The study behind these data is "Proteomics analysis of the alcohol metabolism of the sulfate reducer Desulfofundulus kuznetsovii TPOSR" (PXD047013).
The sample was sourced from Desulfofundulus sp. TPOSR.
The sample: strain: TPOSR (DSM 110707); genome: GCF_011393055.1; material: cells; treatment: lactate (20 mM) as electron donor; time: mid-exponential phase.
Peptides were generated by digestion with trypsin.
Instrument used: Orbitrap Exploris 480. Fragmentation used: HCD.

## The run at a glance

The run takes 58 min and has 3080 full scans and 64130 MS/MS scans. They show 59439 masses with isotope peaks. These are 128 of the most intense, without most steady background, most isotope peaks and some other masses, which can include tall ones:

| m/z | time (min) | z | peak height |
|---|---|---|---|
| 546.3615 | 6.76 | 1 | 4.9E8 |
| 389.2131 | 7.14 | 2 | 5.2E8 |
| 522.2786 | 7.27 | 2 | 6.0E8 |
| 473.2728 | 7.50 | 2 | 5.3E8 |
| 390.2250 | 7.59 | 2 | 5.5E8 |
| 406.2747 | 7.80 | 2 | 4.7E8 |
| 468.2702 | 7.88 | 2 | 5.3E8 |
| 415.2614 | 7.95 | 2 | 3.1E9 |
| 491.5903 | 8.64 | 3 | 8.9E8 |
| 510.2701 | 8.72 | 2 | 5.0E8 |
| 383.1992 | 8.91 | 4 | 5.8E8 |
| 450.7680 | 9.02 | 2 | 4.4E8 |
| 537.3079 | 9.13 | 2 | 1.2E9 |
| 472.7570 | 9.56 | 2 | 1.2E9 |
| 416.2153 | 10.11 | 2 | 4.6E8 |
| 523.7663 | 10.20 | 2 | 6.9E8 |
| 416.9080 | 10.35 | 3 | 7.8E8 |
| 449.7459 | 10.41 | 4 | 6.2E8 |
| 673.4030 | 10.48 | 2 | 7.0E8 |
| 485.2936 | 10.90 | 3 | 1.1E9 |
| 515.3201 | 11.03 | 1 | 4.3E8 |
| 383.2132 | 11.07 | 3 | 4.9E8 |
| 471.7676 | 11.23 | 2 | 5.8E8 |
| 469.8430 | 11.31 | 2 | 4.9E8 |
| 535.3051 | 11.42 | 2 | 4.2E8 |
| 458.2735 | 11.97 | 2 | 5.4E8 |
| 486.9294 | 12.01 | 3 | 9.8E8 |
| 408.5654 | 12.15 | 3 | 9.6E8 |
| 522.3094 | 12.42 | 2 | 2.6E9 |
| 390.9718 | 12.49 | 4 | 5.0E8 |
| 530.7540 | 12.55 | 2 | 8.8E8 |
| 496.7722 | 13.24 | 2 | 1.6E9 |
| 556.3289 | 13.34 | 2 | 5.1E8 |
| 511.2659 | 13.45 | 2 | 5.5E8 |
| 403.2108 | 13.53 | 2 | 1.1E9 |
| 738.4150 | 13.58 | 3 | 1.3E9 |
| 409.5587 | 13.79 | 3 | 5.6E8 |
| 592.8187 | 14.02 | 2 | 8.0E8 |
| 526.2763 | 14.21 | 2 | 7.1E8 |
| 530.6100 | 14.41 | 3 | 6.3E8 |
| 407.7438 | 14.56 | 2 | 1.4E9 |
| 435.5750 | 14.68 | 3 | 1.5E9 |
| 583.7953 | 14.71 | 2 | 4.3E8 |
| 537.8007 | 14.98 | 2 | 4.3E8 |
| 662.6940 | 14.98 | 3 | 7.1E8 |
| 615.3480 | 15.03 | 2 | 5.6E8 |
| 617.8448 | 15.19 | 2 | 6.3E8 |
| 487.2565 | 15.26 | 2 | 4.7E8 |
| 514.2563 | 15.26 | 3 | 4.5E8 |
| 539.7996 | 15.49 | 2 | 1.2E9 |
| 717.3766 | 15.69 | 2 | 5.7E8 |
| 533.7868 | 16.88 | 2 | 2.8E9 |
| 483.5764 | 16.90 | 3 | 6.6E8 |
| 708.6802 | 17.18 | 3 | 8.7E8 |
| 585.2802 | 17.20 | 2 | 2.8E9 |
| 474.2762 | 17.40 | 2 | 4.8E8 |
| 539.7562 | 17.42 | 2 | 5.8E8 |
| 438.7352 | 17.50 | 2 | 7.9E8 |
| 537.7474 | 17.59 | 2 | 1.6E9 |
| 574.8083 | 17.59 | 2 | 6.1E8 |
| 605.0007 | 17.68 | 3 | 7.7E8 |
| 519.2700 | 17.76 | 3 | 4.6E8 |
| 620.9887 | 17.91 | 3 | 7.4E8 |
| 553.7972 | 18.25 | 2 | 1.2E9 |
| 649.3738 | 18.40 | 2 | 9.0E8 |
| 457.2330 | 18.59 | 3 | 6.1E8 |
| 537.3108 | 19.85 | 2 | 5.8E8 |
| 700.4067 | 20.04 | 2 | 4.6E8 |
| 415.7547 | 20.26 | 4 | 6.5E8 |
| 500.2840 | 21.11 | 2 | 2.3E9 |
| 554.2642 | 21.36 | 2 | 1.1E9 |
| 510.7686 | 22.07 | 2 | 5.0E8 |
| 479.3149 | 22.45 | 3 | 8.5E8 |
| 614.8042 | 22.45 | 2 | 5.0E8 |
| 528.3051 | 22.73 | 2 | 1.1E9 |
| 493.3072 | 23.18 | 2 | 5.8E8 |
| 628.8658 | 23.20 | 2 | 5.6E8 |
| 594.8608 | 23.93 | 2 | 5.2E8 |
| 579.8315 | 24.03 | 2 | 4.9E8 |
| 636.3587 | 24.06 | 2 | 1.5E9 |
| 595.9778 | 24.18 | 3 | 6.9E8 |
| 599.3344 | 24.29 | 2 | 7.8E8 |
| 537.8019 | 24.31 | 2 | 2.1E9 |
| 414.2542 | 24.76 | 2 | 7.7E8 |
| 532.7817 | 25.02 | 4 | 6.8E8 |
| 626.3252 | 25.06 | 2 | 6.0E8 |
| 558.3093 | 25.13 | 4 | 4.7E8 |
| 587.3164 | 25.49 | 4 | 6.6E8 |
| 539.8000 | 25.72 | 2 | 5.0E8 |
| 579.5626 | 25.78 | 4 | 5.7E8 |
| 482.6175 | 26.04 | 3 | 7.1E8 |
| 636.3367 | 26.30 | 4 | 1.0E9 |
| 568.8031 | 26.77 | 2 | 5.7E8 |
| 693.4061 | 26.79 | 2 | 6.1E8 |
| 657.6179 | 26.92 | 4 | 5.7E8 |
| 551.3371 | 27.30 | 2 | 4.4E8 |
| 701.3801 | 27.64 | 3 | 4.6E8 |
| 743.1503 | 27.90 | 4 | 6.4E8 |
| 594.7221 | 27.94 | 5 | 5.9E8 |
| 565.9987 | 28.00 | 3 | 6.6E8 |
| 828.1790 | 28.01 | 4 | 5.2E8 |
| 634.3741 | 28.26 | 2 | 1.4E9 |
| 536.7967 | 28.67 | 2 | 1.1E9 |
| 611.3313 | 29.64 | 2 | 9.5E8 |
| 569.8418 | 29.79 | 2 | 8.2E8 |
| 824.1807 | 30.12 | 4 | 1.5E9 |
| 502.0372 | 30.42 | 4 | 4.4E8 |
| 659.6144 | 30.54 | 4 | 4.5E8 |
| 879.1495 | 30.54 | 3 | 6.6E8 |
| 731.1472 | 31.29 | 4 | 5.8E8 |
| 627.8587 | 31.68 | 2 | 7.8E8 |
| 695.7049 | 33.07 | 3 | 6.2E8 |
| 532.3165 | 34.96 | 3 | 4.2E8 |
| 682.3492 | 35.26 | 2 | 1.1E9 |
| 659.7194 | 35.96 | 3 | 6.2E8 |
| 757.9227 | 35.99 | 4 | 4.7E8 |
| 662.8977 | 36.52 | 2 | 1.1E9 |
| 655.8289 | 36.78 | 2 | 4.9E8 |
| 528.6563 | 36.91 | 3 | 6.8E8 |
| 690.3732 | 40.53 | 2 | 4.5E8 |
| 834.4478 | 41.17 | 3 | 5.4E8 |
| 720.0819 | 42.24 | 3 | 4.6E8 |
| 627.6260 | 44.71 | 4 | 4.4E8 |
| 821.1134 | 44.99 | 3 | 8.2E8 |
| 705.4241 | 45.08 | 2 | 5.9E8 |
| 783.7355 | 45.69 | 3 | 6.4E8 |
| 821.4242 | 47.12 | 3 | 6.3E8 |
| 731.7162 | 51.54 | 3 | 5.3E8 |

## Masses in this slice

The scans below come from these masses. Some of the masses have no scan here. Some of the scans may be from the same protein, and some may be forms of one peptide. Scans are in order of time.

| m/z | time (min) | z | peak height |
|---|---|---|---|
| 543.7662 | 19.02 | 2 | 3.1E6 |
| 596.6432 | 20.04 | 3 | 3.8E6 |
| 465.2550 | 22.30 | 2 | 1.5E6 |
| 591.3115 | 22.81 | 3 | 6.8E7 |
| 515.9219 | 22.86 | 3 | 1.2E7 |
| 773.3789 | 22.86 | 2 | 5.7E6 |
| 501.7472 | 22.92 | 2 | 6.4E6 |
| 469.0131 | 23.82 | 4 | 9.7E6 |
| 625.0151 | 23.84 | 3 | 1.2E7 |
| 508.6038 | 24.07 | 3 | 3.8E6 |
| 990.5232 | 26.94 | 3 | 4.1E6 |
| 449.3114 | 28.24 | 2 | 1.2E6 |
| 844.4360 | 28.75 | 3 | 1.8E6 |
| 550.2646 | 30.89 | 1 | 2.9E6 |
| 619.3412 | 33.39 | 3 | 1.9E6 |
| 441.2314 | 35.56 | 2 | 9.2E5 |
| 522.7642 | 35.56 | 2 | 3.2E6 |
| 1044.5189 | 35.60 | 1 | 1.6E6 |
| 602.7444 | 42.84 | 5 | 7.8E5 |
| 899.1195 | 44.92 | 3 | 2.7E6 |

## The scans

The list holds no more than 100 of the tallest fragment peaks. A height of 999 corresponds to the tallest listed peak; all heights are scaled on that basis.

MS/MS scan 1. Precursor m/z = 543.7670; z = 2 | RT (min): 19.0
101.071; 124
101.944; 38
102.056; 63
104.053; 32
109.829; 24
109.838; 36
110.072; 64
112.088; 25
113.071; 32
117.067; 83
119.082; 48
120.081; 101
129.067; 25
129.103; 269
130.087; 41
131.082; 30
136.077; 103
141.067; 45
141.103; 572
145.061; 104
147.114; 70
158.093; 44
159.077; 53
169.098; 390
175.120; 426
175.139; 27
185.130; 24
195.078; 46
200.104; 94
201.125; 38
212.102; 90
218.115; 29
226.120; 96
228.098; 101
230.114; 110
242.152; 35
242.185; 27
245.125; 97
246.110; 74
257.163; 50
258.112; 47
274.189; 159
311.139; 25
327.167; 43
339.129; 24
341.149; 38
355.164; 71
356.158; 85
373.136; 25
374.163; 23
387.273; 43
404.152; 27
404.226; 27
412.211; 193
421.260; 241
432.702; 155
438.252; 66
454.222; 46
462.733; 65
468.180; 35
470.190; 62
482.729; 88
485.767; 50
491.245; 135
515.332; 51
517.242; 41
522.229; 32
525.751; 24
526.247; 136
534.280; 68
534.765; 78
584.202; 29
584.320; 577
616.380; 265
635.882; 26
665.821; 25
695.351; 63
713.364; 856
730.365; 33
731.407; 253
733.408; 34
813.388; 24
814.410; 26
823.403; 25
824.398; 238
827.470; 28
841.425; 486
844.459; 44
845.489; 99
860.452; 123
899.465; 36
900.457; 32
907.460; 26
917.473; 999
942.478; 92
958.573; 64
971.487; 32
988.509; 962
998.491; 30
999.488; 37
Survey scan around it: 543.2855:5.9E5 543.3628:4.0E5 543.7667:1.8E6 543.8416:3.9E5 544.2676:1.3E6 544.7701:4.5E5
Call: SGTQEYFVR
Estimated confidence: secure, 99%
Close rivals: none in contention
From: Hydrophobic/amphiphilic exporter-1, HAE1 family (SAMN02745219_00720, A0A1M6CQV4, Desulfofundulus thermosubterraneus)
Fragment assignments:
| m/z | ion |
|---|---|
| 175.120 | y1 |
| 274.189 | y2 |
| 421.260 | y3 |
| 584.320 | y4 |
| 713.364 | y5 |
| 841.425 | y6 |
| 942.478 | y7 |
| 999.488 | y8 |
| 145.061 | b2 |
| 246.110 | b3 |
| 374.163 | b4 |
| 158.093 | y1-NH3 |
| 257.163 | y2-NH3 |
| 404.226 | y3-NH3 |
| 695.351 | y5-H2O |
| 823.403 | y6-H2O |
| 824.398 | y6-NH3 |
| 412.211 | y6-H2O++ |
| 462.733 | y7-H2O++ |
| 491.245 | y8-H2O++ |
| 228.098 | b3-H2O |
| 356.158 | b4-H2O |
| 117.067 | a2 |
| 218.115 | a3 |
| 534.765 | p-H2O++ |
| 101.071 | immonium Q |
| 102.056 | immonium E |
| 112.088 | immonium R-NH3 |
| 120.081 | immonium F |
| 136.077 | immonium Y |

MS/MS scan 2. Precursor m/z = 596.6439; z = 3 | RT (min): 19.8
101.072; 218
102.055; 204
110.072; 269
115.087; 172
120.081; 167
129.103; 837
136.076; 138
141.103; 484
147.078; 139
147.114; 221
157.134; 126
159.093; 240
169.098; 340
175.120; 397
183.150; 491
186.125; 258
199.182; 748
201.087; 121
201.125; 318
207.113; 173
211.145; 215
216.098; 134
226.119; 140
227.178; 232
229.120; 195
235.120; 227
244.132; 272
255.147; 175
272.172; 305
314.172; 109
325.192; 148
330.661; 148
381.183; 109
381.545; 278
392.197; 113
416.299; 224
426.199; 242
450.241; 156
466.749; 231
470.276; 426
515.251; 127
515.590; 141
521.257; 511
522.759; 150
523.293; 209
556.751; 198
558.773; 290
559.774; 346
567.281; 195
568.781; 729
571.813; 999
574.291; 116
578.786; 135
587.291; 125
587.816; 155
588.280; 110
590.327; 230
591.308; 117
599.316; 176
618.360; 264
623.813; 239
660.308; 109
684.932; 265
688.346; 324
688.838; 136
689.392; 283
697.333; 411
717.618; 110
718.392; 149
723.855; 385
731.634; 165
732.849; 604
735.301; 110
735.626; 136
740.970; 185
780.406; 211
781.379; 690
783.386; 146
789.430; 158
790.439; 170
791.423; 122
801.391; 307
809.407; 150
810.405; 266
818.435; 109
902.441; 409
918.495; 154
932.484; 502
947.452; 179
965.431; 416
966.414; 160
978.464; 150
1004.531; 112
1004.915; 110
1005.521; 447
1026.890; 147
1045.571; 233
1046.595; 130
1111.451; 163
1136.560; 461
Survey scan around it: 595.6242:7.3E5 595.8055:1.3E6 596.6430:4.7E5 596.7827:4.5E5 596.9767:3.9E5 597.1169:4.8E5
Call: LLPAGAEPHTW(ox)EPTPR
Estimated confidence: probable, 90%
Close rivals: none in contention
From: Zinc transport system substrate-binding protein (SAMN02745219_02043, A0A1M6HM04, Desulfofundulus thermosubterraneus)
Fragment assignments:
| m/z | ion |
|---|---|
| 175.120 | y1 |
| 272.172 | y2 |
| 470.276 | y4 |
| 599.316 | y5 |
| 801.391 | y6 |
| 902.441 | y7 |
| 1136.560 | y9 |
| 568.781 | y9++ |
| 697.333 | y12++ |
| 732.849 | y13++ |
| 781.379 | y14++ |
| 521.257 | y14+++ |
| 227.178 | b2 |
| 255.147 | y2-NH3 |
| 783.386 | y6-H2O |
| 392.197 | y6-H2O++ |
| 559.774 | y9-H2O++ |
| 660.308 | y11-NH3++ |
| 723.855 | y13-H2O++ |
| 199.182 | a2 |
| 226.119 | int. PAG |
| 426.199 | int. PAGAE |
| 102.055 | immonium E |
| 110.072 | immonium H |
| 159.093 | immonium W |

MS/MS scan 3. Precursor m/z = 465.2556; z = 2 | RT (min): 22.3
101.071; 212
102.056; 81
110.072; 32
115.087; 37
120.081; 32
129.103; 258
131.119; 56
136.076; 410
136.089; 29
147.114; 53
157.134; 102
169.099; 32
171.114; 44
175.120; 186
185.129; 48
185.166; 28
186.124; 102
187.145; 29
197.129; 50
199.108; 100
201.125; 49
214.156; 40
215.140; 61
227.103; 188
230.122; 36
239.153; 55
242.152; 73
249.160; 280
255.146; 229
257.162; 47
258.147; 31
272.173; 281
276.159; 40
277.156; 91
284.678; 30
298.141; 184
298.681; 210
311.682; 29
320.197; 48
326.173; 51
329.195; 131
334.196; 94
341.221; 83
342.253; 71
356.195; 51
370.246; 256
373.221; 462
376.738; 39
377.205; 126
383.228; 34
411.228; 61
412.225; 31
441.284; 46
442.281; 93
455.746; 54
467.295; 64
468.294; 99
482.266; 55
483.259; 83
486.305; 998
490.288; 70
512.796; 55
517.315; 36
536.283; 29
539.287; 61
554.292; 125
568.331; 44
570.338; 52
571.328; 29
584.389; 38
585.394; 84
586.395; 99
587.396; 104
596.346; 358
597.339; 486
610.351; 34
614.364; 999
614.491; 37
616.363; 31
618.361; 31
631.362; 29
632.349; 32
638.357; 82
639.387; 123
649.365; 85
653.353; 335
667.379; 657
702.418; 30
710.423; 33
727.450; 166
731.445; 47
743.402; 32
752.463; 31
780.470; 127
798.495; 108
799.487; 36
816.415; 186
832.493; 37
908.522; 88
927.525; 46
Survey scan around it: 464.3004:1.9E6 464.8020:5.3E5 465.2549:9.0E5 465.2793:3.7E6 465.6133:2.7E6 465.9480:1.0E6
Call: LYYLTEK
Estimated confidence: probable, 90%
Close rivals: none in contention
From: Hydrophobic/amphiphilic exporter-1, HAE1 family (SAMN02745219_00720, A0A1M6CQV4, Desulfofundulus thermosubterraneus)
Fragment assignments:
| m/z | ion |
|---|---|
| 147.114 | y1 |
| 276.159 | y2 |
| 377.205 | y3 |
| 490.288 | y4 |
| 653.353 | y5 |
| 816.415 | y6 |
| 277.156 | b2 |
| 129.103 | y1-H2O |
| 258.147 | y2-H2O |
| 249.160 | a2 |
| 412.225 | a3 |
| 102.056 | immonium E |
| 136.076 | immonium Y |
Likely also present: GKALPEALQITPR (3+, m/z 465.28): y1 175.120, b2 186.124, b3 257.162, y2 272.173, b4 370.246, y3 373.221, y4 486.305, b6 596.346, y5 614.364, b7 667.379, y6 727.450, b9 908.522, y8 927.525

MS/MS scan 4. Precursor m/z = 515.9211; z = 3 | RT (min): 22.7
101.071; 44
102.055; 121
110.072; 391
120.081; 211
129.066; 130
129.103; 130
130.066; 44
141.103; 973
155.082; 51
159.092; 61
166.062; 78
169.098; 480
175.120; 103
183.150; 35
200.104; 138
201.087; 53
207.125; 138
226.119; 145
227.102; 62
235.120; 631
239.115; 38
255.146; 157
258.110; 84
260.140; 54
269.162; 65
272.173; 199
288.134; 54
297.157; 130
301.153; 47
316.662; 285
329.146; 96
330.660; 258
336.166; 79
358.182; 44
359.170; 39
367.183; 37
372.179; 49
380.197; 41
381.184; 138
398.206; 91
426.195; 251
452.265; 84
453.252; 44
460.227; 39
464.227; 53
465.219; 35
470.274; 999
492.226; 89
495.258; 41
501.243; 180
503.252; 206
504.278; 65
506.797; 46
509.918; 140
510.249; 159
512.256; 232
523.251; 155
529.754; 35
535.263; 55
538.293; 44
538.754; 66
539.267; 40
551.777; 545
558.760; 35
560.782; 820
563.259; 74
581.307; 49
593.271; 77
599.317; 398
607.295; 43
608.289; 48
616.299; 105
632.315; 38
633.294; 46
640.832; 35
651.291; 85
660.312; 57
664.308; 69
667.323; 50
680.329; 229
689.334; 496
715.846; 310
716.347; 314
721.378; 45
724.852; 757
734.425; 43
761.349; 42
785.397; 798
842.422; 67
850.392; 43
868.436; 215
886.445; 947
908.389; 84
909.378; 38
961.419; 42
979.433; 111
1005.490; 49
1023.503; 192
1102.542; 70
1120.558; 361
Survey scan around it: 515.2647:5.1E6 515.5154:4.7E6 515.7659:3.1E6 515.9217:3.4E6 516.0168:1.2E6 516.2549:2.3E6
Relative to scan 2, the neutral mass is about 242.17 Da lighter. The peaks in common include that scan's y1, y2, y4 and y5.
Call: PAGAEPHTWEPTPR
Estimated confidence: secure, 99%
Close rivals: none in contention
From: Zinc transport system substrate-binding protein (SAMN02745219_02043, A0A1M6HM04, Desulfofundulus thermosubterraneus)
Fragment assignments:
| m/z | ion |
|---|---|
| 175.120 | y1 |
| 272.173 | y2 |
| 470.274 | y4 |
| 599.317 | y5 |
| 785.397 | y6 |
| 886.445 | y7 |
| 1023.503 | y8 |
| 512.256 | y8++ |
| 1120.558 | y9 |
| 560.782 | y9++ |
| 689.334 | y12++ |
| 724.852 | y13++ |
| 169.098 | b2 |
| 226.119 | b3 |
| 297.157 | b4 |
| 426.195 | b5 |
| 523.251 | b6 |
| 660.312 | b7 |
| 330.660 | b7++ |
| 381.184 | b8++ |
| 255.146 | y2-NH3 |
| 452.265 | y4-H2O |
| 453.252 | y4-NH3 |
| 581.307 | y5-H2O |
| 868.436 | y7-H2O |
| 1005.490 | y8-H2O |
| 503.252 | y8-H2O++ |
| 1102.542 | y9-H2O |
| 551.777 | y9-H2O++ |
| 616.299 | y10-H2O++ |
| 680.329 | y12-H2O++ |
| 715.846 | y13-H2O++ |
| 372.179 | b8-H2O++ |
| 465.219 | b9-H2O++ |
| 141.103 | a2 |
| 269.162 | a4 |
| 398.206 | a5 |
| 495.258 | a6 |
| 632.315 | a7 |
| 509.918 | p-H2O+++ |
| 510.249 | p-NH3+++ |
| 101.071 | int. AG-CO |
| 129.066 | int. AG |
| 200.104 | int. AGA |
| 201.087 | int. AE |
| 207.125 | int. PH-CO |
| 227.102 | int. EP |
| 235.120 | int. PH |
| 239.115 | int. HT |
| 258.110 | int. GAE |
| 260.140 | int. TW-CO |
| 288.134 | int. TW |
| 329.146 | int. AGAE |
| 336.166 | int. PHT |
| 651.291 | int. PHTWE |
| 102.055 | immonium E |
| 110.072 | immonium H |
| 159.092 | immonium W |
| 716.347 | y13-H2O++ isotope |

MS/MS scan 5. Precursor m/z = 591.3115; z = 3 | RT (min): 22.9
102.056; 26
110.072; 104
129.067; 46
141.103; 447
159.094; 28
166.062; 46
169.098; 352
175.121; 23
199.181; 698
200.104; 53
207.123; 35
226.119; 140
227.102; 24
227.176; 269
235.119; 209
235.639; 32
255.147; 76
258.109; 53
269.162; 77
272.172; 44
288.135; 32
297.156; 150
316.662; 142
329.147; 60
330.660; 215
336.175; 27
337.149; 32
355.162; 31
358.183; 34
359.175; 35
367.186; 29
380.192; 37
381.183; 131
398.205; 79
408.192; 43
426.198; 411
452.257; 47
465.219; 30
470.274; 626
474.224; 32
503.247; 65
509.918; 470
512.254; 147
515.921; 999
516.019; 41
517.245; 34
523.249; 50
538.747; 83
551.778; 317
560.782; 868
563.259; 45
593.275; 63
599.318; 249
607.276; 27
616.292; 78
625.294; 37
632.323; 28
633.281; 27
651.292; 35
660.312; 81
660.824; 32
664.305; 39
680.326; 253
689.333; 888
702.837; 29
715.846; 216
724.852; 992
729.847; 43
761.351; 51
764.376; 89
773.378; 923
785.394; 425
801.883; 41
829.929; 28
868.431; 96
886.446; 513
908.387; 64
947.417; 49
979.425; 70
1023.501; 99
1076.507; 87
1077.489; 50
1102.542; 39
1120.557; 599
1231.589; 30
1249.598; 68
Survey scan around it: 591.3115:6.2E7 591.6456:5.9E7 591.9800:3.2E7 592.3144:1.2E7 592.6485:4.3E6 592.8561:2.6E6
Relative to scan 2, this peptide measures about 16.00 Da lighter. Recurring here: that scan's b2, y1, y2, y4 and y5. Shifted by that mass, divided by the ion's charge: scan 2's y6 to 785.394, y7 to 886.446, y9 to 1120.557, y9++ to 560.782, y12++ to 689.333.
Call: LLPAGAEPHTWEPTPR
Estimated confidence: secure, 99%
Close rivals: none in contention
From: Zinc transport system substrate-binding protein (SAMN02745219_02043, A0A1M6HM04, Desulfofundulus thermosubterraneus)
Fragment assignments:
| m/z | ion |
|---|---|
| 175.121 | y1 |
| 272.172 | y2 |
| 470.274 | y4 |
| 235.639 | y4++ |
| 599.318 | y5 |
| 785.394 | y6 |
| 886.446 | y7 |
| 1023.501 | y8 |
| 512.254 | y8++ |
| 1120.557 | y9 |
| 560.782 | y9++ |
| 1249.598 | y10 |
| 660.824 | y11++ |
| 689.333 | y12++ |
| 724.852 | y13++ |
| 773.378 | y14++ |
| 515.921 | y14+++ |
| 829.929 | y15++ |
| 227.176 | b2 |
| 255.147 | y2-NH3 |
| 452.257 | y4-H2O |
| 868.431 | y7-H2O |
| 503.247 | y8-H2O++ |
| 1102.542 | y9-H2O |
| 551.778 | y9-H2O++ |
| 1231.589 | y10-H2O |
| 616.292 | y10-H2O++ |
| 680.326 | y12-H2O++ |
| 715.846 | y13-H2O++ |
| 764.376 | y14-H2O++ |
| 199.181 | a2 |
| 129.067 | int. AG |
| 141.103 | int. PA-CO |
| 169.098 | int. PA |
| 200.104 | int. AGA |
| 207.123 | int. PH-CO |
| 226.119 | int. PAG |
| 227.102 | int. EP |
| 235.119 | int. PH |
| 258.109 | int. GAE |
| 288.135 | int. TW |
| 297.156 | int. PAGA |
| 329.147 | int. AGAE |
| 355.162 | int. GAEP |
| 426.198 | int. PAGAE |
| 523.249 | int. PAGAEP |
| 651.292 | int. PHTWE |
| 102.056 | immonium E |
| 110.072 | immonium H |
| 159.094 | immonium W |

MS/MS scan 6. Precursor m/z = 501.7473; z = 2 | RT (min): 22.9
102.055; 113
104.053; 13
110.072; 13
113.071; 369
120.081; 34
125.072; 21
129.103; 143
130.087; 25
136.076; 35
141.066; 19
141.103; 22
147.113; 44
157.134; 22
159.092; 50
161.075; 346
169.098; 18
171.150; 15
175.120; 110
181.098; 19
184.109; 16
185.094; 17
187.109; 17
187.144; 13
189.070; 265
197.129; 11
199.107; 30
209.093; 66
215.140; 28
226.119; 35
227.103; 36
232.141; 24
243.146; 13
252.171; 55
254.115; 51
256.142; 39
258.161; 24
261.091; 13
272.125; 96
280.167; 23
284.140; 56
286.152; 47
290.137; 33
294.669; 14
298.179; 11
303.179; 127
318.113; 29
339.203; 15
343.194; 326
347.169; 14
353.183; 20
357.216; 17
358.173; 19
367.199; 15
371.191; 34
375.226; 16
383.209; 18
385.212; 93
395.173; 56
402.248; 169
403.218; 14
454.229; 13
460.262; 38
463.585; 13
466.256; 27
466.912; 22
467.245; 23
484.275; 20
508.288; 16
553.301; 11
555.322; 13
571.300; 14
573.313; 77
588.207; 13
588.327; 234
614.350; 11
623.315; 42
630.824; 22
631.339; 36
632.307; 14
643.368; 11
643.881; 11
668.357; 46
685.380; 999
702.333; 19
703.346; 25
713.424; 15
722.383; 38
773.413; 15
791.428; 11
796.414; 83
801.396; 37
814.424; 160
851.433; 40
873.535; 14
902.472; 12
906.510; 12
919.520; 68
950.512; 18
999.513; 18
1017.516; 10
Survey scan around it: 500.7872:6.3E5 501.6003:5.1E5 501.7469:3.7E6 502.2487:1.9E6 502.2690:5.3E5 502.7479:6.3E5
Call: GMEPWVQR
Estimated confidence: secure, 99%
Close rivals: none in contention
From: Zinc transport system substrate-binding protein (SAMN02745219_02043, A0A1M6HM04, Desulfofundulus thermosubterraneus)
Fragment assignments:
| m/z | ion |
|---|---|
| 175.120 | y1 |
| 303.179 | y2 |
| 402.248 | y3 |
| 588.327 | y4 |
| 294.669 | y4++ |
| 685.380 | y5 |
| 343.194 | y5++ |
| 814.424 | y6 |
| 189.070 | b2 |
| 318.113 | b3 |
| 286.152 | y2-NH3 |
| 571.300 | y4-NH3 |
| 668.357 | y5-NH3 |
| 796.414 | y6-H2O |
| 161.075 | a2 |
| 199.107 | int. EP-CO |
| 209.093 | int. EP-H2O |
| 227.103 | int. EP |
| 261.091 | int. ME |
| 284.140 | int. PW |
| 383.209 | int. PWV |
| 102.055 | immonium E |
| 104.053 | immonium M |
| 159.092 | immonium W |

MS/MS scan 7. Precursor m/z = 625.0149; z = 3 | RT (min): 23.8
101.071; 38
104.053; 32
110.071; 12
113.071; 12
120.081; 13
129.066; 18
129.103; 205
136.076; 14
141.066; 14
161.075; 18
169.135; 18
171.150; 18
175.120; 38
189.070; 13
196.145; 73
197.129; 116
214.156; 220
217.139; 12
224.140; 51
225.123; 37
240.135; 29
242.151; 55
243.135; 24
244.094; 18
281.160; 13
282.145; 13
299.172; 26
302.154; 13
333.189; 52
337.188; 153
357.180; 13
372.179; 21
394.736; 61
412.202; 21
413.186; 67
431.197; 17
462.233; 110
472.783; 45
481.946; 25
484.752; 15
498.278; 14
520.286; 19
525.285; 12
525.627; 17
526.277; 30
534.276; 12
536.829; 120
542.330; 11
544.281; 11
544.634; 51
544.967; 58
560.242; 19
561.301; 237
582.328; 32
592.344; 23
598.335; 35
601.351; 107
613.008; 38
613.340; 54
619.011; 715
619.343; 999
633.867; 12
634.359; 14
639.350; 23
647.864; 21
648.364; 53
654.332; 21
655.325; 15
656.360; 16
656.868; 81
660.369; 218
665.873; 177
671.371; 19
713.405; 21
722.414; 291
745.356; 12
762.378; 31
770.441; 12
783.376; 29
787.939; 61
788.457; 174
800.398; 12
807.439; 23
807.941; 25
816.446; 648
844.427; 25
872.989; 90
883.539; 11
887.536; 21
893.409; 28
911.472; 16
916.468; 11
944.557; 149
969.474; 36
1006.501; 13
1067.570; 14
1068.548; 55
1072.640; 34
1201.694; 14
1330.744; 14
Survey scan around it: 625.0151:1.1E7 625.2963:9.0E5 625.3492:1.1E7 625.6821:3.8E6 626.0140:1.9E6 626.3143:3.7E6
Call: QLGMLEEKGVKVVEASR
Estimated confidence: secure, 99%
Close rivals: none in contention
From: Zinc transport system substrate-binding protein (SAMN02745219_02043, A0A1M6HM04, Desulfofundulus thermosubterraneus)
Fragment assignments:
| m/z | ion |
|---|---|
| 175.120 | y1 |
| 333.189 | y3 |
| 462.233 | y4 |
| 561.301 | y5 |
| 660.369 | y6 |
| 394.736 | y7++ |
| 887.536 | y8 |
| 944.557 | y9 |
| 472.783 | y9++ |
| 536.829 | y10++ |
| 1201.694 | y11 |
| 601.351 | y11++ |
| 1330.744 | y12 |
| 665.873 | y12++ |
| 722.414 | y13++ |
| 787.939 | y14++ |
| 525.627 | y14+++ |
| 816.446 | y15++ |
| 544.634 | y15+++ |
| 872.989 | y16++ |
| 582.328 | y16+++ |
| 242.151 | b2 |
| 299.172 | b3 |
| 656.868 | b12++ |
| 592.344 | y11-H2O++ |
| 713.405 | y13-H2O++ |
| 807.439 | y15-H2O++ |
| 224.140 | b2-H2O |
| 225.123 | b2-NH3 |
| 281.160 | b3-H2O |
| 282.145 | b3-NH3 |
| 412.202 | b4-H2O |
| 413.186 | b4-NH3 |
| 525.285 | b5-H2O |
| 654.332 | b6-H2O |
| 783.376 | b7-H2O |
| 911.472 | b8-H2O |
| 969.474 | b9-NH3 |
| 484.752 | b9-H2O++ |
| 1068.548 | b10-NH3 |
| 598.335 | b11-H2O++ |
| 647.864 | b12-H2O++ |
| 101.071 | a1 |
| 214.156 | a2 |
| 619.011 | p-H2O+++ |
| 619.343 | p-NH3+++ |
| 161.075 | int. GM-CO |
| 189.070 | int. GM |
| 243.135 | int. LE |
| 302.154 | int. LGM |
| 372.179 | int. LEE |
| 431.197 | int. GMLE |
| 104.053 | immonium M |
| 544.967 | y15+++ isotope |
| 807.941 | y15-H2O++ isotope |

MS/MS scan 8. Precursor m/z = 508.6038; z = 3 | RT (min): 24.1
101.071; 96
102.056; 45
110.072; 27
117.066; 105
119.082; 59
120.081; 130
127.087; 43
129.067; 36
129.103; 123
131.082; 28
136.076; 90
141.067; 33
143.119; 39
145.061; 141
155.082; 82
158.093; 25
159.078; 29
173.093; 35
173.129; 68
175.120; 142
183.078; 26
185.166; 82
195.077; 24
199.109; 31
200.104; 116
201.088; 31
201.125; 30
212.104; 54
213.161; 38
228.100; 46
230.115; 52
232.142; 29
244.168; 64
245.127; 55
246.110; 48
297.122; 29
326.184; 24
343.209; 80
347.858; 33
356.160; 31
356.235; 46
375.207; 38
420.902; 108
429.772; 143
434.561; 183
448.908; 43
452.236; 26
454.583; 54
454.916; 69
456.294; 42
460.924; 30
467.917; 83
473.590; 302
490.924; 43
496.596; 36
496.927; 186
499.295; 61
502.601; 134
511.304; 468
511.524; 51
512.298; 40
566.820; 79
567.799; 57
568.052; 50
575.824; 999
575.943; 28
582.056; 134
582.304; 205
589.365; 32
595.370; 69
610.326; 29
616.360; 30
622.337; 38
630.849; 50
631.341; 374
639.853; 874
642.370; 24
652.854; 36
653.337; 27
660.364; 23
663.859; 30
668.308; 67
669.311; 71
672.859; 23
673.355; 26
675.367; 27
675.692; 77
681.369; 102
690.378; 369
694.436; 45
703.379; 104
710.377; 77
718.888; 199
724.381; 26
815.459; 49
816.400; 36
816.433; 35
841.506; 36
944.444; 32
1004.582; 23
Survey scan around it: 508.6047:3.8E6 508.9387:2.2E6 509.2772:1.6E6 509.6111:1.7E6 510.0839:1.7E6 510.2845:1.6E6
Against scan 1, this peptide measures about 437.27 Da heavier. The peaks in common include scan 1's b2, b3 and y1.
Call: SGTQEYFVRIPAR
Estimated confidence: secure, 99%
Close rivals: none in contention
From: Hydrophobic/amphiphilic exporter-1, HAE1 family (SAMN02745219_00720, A0A1M6CQV4, Desulfofundulus thermosubterraneus)
Fragment assignments:
| m/z | ion |
|---|---|
| 175.120 | y1 |
| 343.209 | y3 |
| 456.294 | y4 |
| 356.235 | y6++ |
| 429.772 | y7++ |
| 511.304 | y8++ |
| 575.824 | y9++ |
| 639.853 | y10++ |
| 690.378 | y11++ |
| 718.888 | y12++ |
| 145.061 | b2 |
| 246.110 | b3 |
| 158.093 | y1-NH3 |
| 326.184 | y3-NH3 |
| 595.370 | y5-NH3 |
| 694.436 | y6-NH3 |
| 841.506 | y7-NH3 |
| 566.820 | y9-H2O++ |
| 630.849 | y10-H2O++ |
| 631.341 | y10-NH3++ |
| 681.369 | y11-H2O++ |
| 710.377 | y12-NH3++ |
| 228.100 | b3-H2O |
| 356.160 | b4-H2O |
| 582.304 | b10-H2O++ |
| 117.066 | a2 |
| 502.601 | p-H2O+++ |
| 131.082 | int. GT-CO |
| 141.067 | int. GT-H2O |
| 159.078 | int. GT |
| 212.104 | int. TQ-H2O |
| 230.115 | int. TQ |
| 101.071 | immonium Q |
| 102.056 | immonium E |
| 120.081 | immonium F |
| 136.076 | immonium Y |

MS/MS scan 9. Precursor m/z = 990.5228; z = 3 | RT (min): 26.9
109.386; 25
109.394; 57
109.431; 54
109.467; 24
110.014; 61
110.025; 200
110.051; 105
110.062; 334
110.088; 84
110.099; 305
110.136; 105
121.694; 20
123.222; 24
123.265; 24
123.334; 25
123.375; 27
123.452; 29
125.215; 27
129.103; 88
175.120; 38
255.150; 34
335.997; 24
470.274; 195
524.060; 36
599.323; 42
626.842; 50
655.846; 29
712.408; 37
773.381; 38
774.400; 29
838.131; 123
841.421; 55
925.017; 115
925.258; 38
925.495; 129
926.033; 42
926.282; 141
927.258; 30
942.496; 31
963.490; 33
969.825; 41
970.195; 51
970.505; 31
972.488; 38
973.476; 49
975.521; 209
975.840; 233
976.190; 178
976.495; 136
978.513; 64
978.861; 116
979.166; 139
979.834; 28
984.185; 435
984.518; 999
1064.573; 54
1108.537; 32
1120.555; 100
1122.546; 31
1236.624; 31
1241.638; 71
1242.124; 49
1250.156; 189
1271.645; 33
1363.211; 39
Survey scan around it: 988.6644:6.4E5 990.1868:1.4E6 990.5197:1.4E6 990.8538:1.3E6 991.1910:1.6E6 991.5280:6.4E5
Call: QVGGDRVEVTRLLPAGAEPHTWEPTPR picked at isotope +1
Estimated confidence: uncertain, 60%
Close rivals: anything else, uncertain, 40%
From: Zinc transport system substrate-binding protein (SAMN02745219_02043, A0A1M6HM04, Desulfofundulus thermosubterraneus), if the peptide is right
Fragment assignments:
| m/z | ion |
|---|---|
| 175.120 | y1 |
| 470.274 | y4 |
| 599.323 | y5 |
| 1120.555 | y9 |
| 773.381 | y14++ |
| 1064.573 | y19++ |
| 841.421 | b8 |
| 712.408 | b13++ |
| 925.017 | b18++ |
| 1250.156 | b23++ |
| 255.150 | y2-NH3 |
| 1241.638 | b23-NH3++ |
| 984.185 | p-H2O+++ |
| 984.518 | p-NH3+++ |

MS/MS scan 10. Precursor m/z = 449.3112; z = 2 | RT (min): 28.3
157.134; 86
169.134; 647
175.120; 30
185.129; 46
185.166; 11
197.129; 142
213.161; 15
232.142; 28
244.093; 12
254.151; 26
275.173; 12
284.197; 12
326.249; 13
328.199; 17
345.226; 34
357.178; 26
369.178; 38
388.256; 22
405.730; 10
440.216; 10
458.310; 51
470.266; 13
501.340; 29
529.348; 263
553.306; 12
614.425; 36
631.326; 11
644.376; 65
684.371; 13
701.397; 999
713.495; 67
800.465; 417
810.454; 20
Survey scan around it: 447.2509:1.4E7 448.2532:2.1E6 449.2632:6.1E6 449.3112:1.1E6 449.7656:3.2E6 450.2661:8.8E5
Call: AIVLILQK
Estimated confidence: probable, 90%
Close rivals: none in contention
From: Hydrophobic/amphiphilic exporter-1, HAE1 family (SAMN02745219_00720, A0A1M6CQV4, Desulfofundulus thermosubterraneus)
Fragment assignments:
| m/z | ion |
|---|---|
| 275.173 | y2 |
| 388.256 | y3 |
| 501.340 | y4 |
| 614.425 | y5 |
| 713.495 | y6 |
| 185.129 | b2 |
| 284.197 | b3 |
| 157.134 | a2 |

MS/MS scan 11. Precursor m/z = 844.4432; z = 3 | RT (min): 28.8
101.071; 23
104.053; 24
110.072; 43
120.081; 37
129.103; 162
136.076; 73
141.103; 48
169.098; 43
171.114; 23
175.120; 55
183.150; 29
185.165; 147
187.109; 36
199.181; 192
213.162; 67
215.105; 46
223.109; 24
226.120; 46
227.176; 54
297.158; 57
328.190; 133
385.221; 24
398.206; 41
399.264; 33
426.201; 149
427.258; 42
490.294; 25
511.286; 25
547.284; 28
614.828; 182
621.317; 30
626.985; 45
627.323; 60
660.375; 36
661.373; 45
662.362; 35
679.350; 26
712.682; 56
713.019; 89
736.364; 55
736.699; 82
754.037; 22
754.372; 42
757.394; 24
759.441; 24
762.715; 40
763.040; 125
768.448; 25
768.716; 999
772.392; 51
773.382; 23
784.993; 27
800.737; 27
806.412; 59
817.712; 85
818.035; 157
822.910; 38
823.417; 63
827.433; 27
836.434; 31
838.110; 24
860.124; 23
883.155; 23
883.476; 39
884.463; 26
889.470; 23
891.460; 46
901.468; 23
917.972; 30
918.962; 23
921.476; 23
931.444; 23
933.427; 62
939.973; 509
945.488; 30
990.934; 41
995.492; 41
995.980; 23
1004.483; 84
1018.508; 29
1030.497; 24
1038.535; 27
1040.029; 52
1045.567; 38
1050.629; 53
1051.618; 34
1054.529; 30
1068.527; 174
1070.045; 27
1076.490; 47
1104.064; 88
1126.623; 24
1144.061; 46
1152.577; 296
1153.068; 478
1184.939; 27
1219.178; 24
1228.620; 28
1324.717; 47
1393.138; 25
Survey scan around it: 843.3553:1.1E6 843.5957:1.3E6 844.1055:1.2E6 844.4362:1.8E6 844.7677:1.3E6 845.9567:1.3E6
Call: LLPAGAEPHTWEPTPRDMAALTR picked at isotope +1
Estimated confidence: probable, 90%
Close rivals: none in contention
From: Zinc transport system substrate-binding protein (SAMN02745219_02043, A0A1M6HM04, Desulfofundulus thermosubterraneus)
Fragment assignments:
| m/z | ion |
|---|---|
| 175.120 | y1 |
| 662.362 | y6 |
| 614.828 | y11++ |
| 679.350 | y12++ |
| 772.392 | y13++ |
| 822.910 | y14++ |
| 939.973 | y16++ |
| 1004.483 | y17++ |
| 1068.527 | y19++ |
| 736.364 | y20+++ |
| 1152.577 | y21++ |
| 768.716 | y21+++ |
| 806.412 | y22+++ |
| 227.176 | b2 |
| 931.444 | y16-NH3++ |
| 995.492 | y17-H2O++ |
| 995.980 | y17-NH3++ |
| 1144.061 | y21-NH3++ |
| 199.181 | a2 |
| 838.110 | p-H2O+++ |
| 226.120 | int. PAG |
| 297.158 | int. PAGA |
| 426.201 | int. PAGAE |
| 104.053 | immonium M |
| 110.072 | immonium H |
| 736.699 | y20+++ isotope |
| 823.417 | y14++ isotope |
| 1153.068 | y21++ isotope |

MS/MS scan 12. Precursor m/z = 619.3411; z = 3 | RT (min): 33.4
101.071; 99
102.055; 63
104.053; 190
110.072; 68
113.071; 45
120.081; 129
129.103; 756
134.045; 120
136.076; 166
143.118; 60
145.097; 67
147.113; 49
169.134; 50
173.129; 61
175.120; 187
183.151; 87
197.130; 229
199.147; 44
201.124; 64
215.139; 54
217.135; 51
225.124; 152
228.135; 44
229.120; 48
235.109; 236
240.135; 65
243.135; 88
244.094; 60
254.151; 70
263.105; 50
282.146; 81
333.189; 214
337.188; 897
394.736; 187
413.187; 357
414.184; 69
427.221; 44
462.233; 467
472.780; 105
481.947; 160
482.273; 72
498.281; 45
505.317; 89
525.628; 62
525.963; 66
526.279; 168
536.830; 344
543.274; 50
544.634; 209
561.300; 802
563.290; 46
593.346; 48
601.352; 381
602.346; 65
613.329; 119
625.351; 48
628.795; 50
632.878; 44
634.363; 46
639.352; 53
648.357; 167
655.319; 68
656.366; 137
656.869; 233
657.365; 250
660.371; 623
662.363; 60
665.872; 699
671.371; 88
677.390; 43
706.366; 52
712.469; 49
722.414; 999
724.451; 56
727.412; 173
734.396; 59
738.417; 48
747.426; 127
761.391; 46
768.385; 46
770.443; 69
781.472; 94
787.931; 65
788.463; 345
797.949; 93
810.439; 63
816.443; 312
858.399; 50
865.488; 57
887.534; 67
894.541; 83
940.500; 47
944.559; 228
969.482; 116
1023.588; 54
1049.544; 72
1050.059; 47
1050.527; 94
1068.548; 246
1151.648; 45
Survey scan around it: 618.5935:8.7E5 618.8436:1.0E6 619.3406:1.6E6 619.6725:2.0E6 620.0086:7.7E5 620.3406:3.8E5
Compared with scan 7, the neutral mass is about 17.02 Da lighter. Shared peaks include that scan's y10++, y11++, y12++, y13++, y14++, y14+++, y15++ and y15+++. Moved by the same mass, divided by the ion's charge: scan 7's b2 to 225.124, b3 to 282.146, b12++ to 648.357.
Call: (pyro)-QLGMLEEKGVKVVEASR
Estimated confidence: secure, 99%
Close rivals: none in contention
From: Zinc transport system substrate-binding protein (SAMN02745219_02043, A0A1M6HM04, Desulfofundulus thermosubterraneus)
Fragment assignments:
| m/z | ion |
|---|---|
| 175.120 | y1 |
| 333.189 | y3 |
| 462.233 | y4 |
| 561.300 | y5 |
| 660.371 | y6 |
| 788.463 | y7 |
| 394.736 | y7++ |
| 887.534 | y8 |
| 944.559 | y9 |
| 472.780 | y9++ |
| 536.830 | y10++ |
| 601.352 | y11++ |
| 665.872 | y12++ |
| 722.414 | y13++ |
| 787.931 | y14++ |
| 525.628 | y14+++ |
| 816.443 | y15++ |
| 544.634 | y15+++ |
| 225.124 | b2 |
| 282.146 | b3 |
| 413.187 | b4 |
| 526.279 | b5 |
| 655.319 | b6 |
| 969.482 | b9 |
| 1068.548 | b10 |
| 648.357 | b12++ |
| 770.443 | y7-H2O |
| 656.869 | y12-H2O++ |
| 657.365 | y12-NH3++ |
| 1050.527 | b10-H2O |
| 639.352 | b12-H2O++ |
| 197.130 | a2 |
| 254.151 | a3 |
| 613.329 | p-H2O+++ |
| 199.147 | int. VV |
| 201.124 | int. VE-CO |
| 215.139 | int. LE-CO |
| 229.120 | int. VE |
| 243.135 | int. LE |
| 101.071 | immonium Q |
| 102.055 | immonium E |
| 104.053 | immonium M |
| 525.963 | y14+++ isotope |

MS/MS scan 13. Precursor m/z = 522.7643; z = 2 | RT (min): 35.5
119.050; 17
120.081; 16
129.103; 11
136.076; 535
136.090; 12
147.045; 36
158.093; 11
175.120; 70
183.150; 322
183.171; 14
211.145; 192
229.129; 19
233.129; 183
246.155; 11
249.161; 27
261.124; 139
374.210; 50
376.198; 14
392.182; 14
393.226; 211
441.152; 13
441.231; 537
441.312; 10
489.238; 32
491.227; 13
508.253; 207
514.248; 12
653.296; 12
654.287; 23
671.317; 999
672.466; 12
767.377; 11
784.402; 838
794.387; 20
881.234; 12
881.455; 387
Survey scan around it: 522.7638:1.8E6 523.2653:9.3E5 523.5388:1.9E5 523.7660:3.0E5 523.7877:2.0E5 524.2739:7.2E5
Call: YPLYDFAR
Estimated confidence: secure, 99%
Close rivals: none in contention
From: Zinc transport system substrate-binding protein (SAMN02745219_02043, A0A1M6HM04, Desulfofundulus thermosubterraneus)
Fragment assignments:
| m/z | ion |
|---|---|
| 175.120 | y1 |
| 246.155 | y2 |
| 393.226 | y3 |
| 508.253 | y4 |
| 671.317 | y5 |
| 784.402 | y6 |
| 881.455 | y7 |
| 441.231 | y7++ |
| 261.124 | b2 |
| 374.210 | b3 |
| 158.093 | y1-NH3 |
| 229.129 | y2-NH3 |
| 376.198 | y3-NH3 |
| 491.227 | y4-NH3 |
| 654.287 | y5-NH3 |
| 767.377 | y6-NH3 |
| 233.129 | a2 |
| 514.248 | p-NH3++ |
| 183.150 | int. PL-CO |
| 211.145 | int. PL |
| 392.182 | int. LYD |
| 489.238 | int. PLYD |
| 120.081 | immonium F |
| 136.076 | immonium Y |

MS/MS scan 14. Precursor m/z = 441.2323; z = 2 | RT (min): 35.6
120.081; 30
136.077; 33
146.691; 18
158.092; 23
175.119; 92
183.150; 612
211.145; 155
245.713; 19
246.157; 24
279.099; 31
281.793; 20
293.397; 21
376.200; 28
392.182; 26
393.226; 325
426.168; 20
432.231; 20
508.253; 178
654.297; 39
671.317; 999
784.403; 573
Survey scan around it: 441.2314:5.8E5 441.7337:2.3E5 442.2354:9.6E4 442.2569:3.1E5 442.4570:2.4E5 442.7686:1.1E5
Compared with scan 13, the neutral mass is about 163.06 Da lighter. The two peak together, so the shorter may have broken off the longer in the ion source. Shared peaks include that scan's y1, y2, y3, y4, y5 and y6. Moved by the same mass: scan 13's b3 to 211.145 (b2 here).
Call: PLYDFAR
Estimated confidence: secure, 99%
Close rivals: none in contention
From: Zinc transport system substrate-binding protein (SAMN02745219_02043, A0A1M6HM04, Desulfofundulus thermosubterraneus)
Fragment assignments:
| m/z | ion |
|---|---|
| 175.119 | y1 |
| 246.157 | y2 |
| 393.226 | y3 |
| 508.253 | y4 |
| 671.317 | y5 |
| 784.403 | y6 |
| 211.145 | b2 |
| 158.092 | y1-NH3 |
| 376.200 | y3-NH3 |
| 654.297 | y5-NH3 |
| 183.150 | a2 |
| 279.099 | int. YD |
| 392.182 | int. LYD |
| 426.168 | int. YDF |
| 120.081 | immonium F |
| 136.077 | immonium Y |

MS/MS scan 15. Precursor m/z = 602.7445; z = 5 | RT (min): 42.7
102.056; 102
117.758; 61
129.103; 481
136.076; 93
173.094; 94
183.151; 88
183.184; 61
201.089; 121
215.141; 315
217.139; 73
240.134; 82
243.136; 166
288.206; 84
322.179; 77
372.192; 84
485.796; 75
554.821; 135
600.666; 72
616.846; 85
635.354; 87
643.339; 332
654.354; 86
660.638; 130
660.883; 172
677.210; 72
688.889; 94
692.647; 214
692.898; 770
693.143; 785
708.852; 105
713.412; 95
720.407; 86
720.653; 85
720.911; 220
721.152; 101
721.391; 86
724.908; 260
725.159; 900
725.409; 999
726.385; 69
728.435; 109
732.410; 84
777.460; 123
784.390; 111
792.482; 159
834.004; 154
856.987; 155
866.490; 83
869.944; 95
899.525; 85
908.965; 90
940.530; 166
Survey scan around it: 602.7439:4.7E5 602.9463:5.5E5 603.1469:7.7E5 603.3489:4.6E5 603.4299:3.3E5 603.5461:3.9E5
Call: IEETNRVIEKMLQTINKVVKPEELR
Estimated confidence: probable, 90%
Close rivals: none in contention
From: Hydrophobic/amphiphilic exporter-1, HAE1 family (SAMN02745219_00720, A0A1M6CQV4, Desulfofundulus thermosubterraneus)
Fragment assignments:
| m/z | ion |
|---|---|
| 288.206 | y2 |
| 643.339 | y5 |
| 322.179 | y5++ |
| 777.460 | y13++ |
| 834.004 | y14++ |
| 899.525 | y15++ |
| 243.136 | b2 |
| 372.192 | b6++ |
| 215.141 | a2 |
| 102.056 | immonium E |

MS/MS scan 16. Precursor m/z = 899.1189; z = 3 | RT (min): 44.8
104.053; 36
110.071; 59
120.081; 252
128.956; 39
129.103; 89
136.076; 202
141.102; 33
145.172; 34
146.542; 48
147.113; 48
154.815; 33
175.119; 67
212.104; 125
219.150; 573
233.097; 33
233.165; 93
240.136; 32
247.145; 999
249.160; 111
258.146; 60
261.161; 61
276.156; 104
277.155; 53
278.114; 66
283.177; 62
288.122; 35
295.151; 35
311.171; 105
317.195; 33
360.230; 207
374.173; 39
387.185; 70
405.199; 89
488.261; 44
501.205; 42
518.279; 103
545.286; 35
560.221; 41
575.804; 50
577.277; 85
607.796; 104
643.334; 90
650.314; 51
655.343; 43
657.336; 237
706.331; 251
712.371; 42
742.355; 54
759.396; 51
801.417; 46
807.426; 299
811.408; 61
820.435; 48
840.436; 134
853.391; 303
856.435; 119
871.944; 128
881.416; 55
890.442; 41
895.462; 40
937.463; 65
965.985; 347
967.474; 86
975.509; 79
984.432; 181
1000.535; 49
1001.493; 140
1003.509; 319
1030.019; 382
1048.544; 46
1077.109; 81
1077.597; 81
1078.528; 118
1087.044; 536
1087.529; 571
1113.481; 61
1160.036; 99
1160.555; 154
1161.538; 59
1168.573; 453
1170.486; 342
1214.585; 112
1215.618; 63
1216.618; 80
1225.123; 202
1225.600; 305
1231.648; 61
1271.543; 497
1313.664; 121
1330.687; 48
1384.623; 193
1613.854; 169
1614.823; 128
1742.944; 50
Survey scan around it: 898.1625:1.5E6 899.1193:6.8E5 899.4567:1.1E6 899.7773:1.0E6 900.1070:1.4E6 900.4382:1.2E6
Call: VFIYNGAGMEPWVQRQLGMLEEK
Estimated confidence: secure, 99%
Close rivals: none in contention
From: Zinc transport system substrate-binding protein (SAMN02745219_02043, A0A1M6HM04, Desulfofundulus thermosubterraneus)
Fragment assignments:
| m/z | ion |
|---|---|
| 147.113 | y1 |
| 276.156 | y2 |
| 405.199 | y3 |
| 518.279 | y4 |
| 706.331 | y6 |
| 1231.648 | y10 |
| 1613.854 | y13 |
| 807.426 | y13++ |
| 871.944 | y14++ |
| 937.463 | y15++ |
| 965.985 | y16++ |
| 1001.493 | y17++ |
| 1030.019 | y18++ |
| 1087.044 | y19++ |
| 1168.573 | y20++ |
| 1225.123 | y21++ |
| 247.145 | b2 |
| 360.230 | b3 |
| 129.103 | y1-H2O |
| 258.146 | y2-H2O |
| 387.185 | y3-H2O |
| 801.417 | y7-H2O |
| 1313.664 | y11-NH3 |
| 657.336 | y11-NH3++ |
| 1078.528 | y19-NH3++ |
| 1160.036 | y20-NH3++ |
| 1161.538 | b11-H2O |
| 219.150 | a2 |
| 233.165 | int. FI-CO |
| 249.160 | int. IY-CO |
| 261.161 | int. FI |
| 277.155 | int. IY |
| 278.114 | int. YN |
| 374.173 | int. MLE |
| 104.053 | immonium M |
| 120.081 | immonium F |
| 136.076 | immonium Y |
Likely also present: LSHLGFGQYPNVITGEMFEEMAAR (3+, m/z 899.77): y1 175.119, y3 317.195, y5 577.277, b8 840.436, y7 853.391, y8 984.432, b9 1003.509, y9 1113.481, y11 1271.543, y12 1384.623

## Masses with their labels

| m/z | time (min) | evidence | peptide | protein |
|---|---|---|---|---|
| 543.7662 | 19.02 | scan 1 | SGTQEYFVR | Hydrophobic/amphiphilic exporter-1, HAE1 family (A0A1M6CQV4) |
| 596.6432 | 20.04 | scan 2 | LLPAGAEPHTW(ox)EPTPR | Zinc transport system substrate-binding protein (A0A1M6HM04) |
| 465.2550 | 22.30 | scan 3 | LYYLTEK | Hydrophobic/amphiphilic exporter-1, HAE1 family (A0A1M6CQV4) |
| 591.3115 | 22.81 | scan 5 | LLPAGAEPHTWEPTPR | Zinc transport system substrate-binding protein (A0A1M6HM04) |
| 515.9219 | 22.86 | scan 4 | PAGAEPHTWEPTPR | Zinc transport system substrate-binding protein (A0A1M6HM04) |
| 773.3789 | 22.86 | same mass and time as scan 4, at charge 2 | PAGAEPHTWEPTPR | Zinc transport system substrate-binding protein (A0A1M6HM04) |
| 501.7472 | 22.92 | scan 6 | GMEPWVQR | Zinc transport system substrate-binding protein (A0A1M6HM04) |
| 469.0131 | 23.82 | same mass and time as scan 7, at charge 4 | QLGMLEEKGVKVVEASR | Zinc transport system substrate-binding protein (A0A1M6HM04) |
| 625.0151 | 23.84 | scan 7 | QLGMLEEKGVKVVEASR | Zinc transport system substrate-binding protein (A0A1M6HM04) |
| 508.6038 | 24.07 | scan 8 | SGTQEYFVRIPAR | Hydrophobic/amphiphilic exporter-1, HAE1 family (A0A1M6CQV4) |
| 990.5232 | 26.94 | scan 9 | QVGGDRVEVTRLLPAGAEPHTWEPTPR picked at isotope +1 (uncertain) | Zinc transport system substrate-binding protein (A0A1M6HM04), if the peptide is right |
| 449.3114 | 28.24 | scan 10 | AIVLILQK | Hydrophobic/amphiphilic exporter-1, HAE1 family (A0A1M6CQV4) |
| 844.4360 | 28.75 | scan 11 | LLPAGAEPHTWEPTPRDMAALTR picked at isotope +1 | Zinc transport system substrate-binding protein (A0A1M6HM04) |
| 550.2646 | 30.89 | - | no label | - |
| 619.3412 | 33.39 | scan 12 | (pyro)-QLGMLEEKGVKVVEASR | Zinc transport system substrate-binding protein (A0A1M6HM04) |
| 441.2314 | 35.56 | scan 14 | PLYDFAR | Zinc transport system substrate-binding protein (A0A1M6HM04) |
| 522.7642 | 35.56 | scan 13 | YPLYDFAR | Zinc transport system substrate-binding protein (A0A1M6HM04) |
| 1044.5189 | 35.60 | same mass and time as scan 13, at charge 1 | YPLYDFAR | Zinc transport system substrate-binding protein (A0A1M6HM04) |
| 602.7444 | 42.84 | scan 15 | IEETNRVIEKMLQTINKVVKPEELR | Hydrophobic/amphiphilic exporter-1, HAE1 family (A0A1M6CQV4) |
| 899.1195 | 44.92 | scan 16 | VFIYNGAGMEPWVQRQLGMLEEK | Zinc transport system substrate-binding protein (A0A1M6HM04) |

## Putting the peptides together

- Scans 1, 3, 8, 10 and 15: 5 peptides of Hydrophobic/amphiphilic exporter-1, HAE1 family (SAMN02745219_00720, A0A1M6CQV4, Desulfofundulus thermosubterraneus). These scans cover residues 156-162, 224-236, 282-289 and 581-605 of its 1050 residues.
- Scans 2, 4, 5, 6, 7, 11, 12, 13, 14 and 16: 8 peptides of Zinc transport system substrate-binding protein (SAMN02745219_02043, A0A1M6HM04, Desulfofundulus thermosubterraneus). These scans cover residues 42-49, 61-83 and 86-117 of its 318 residues. Scan 9 may belong here too.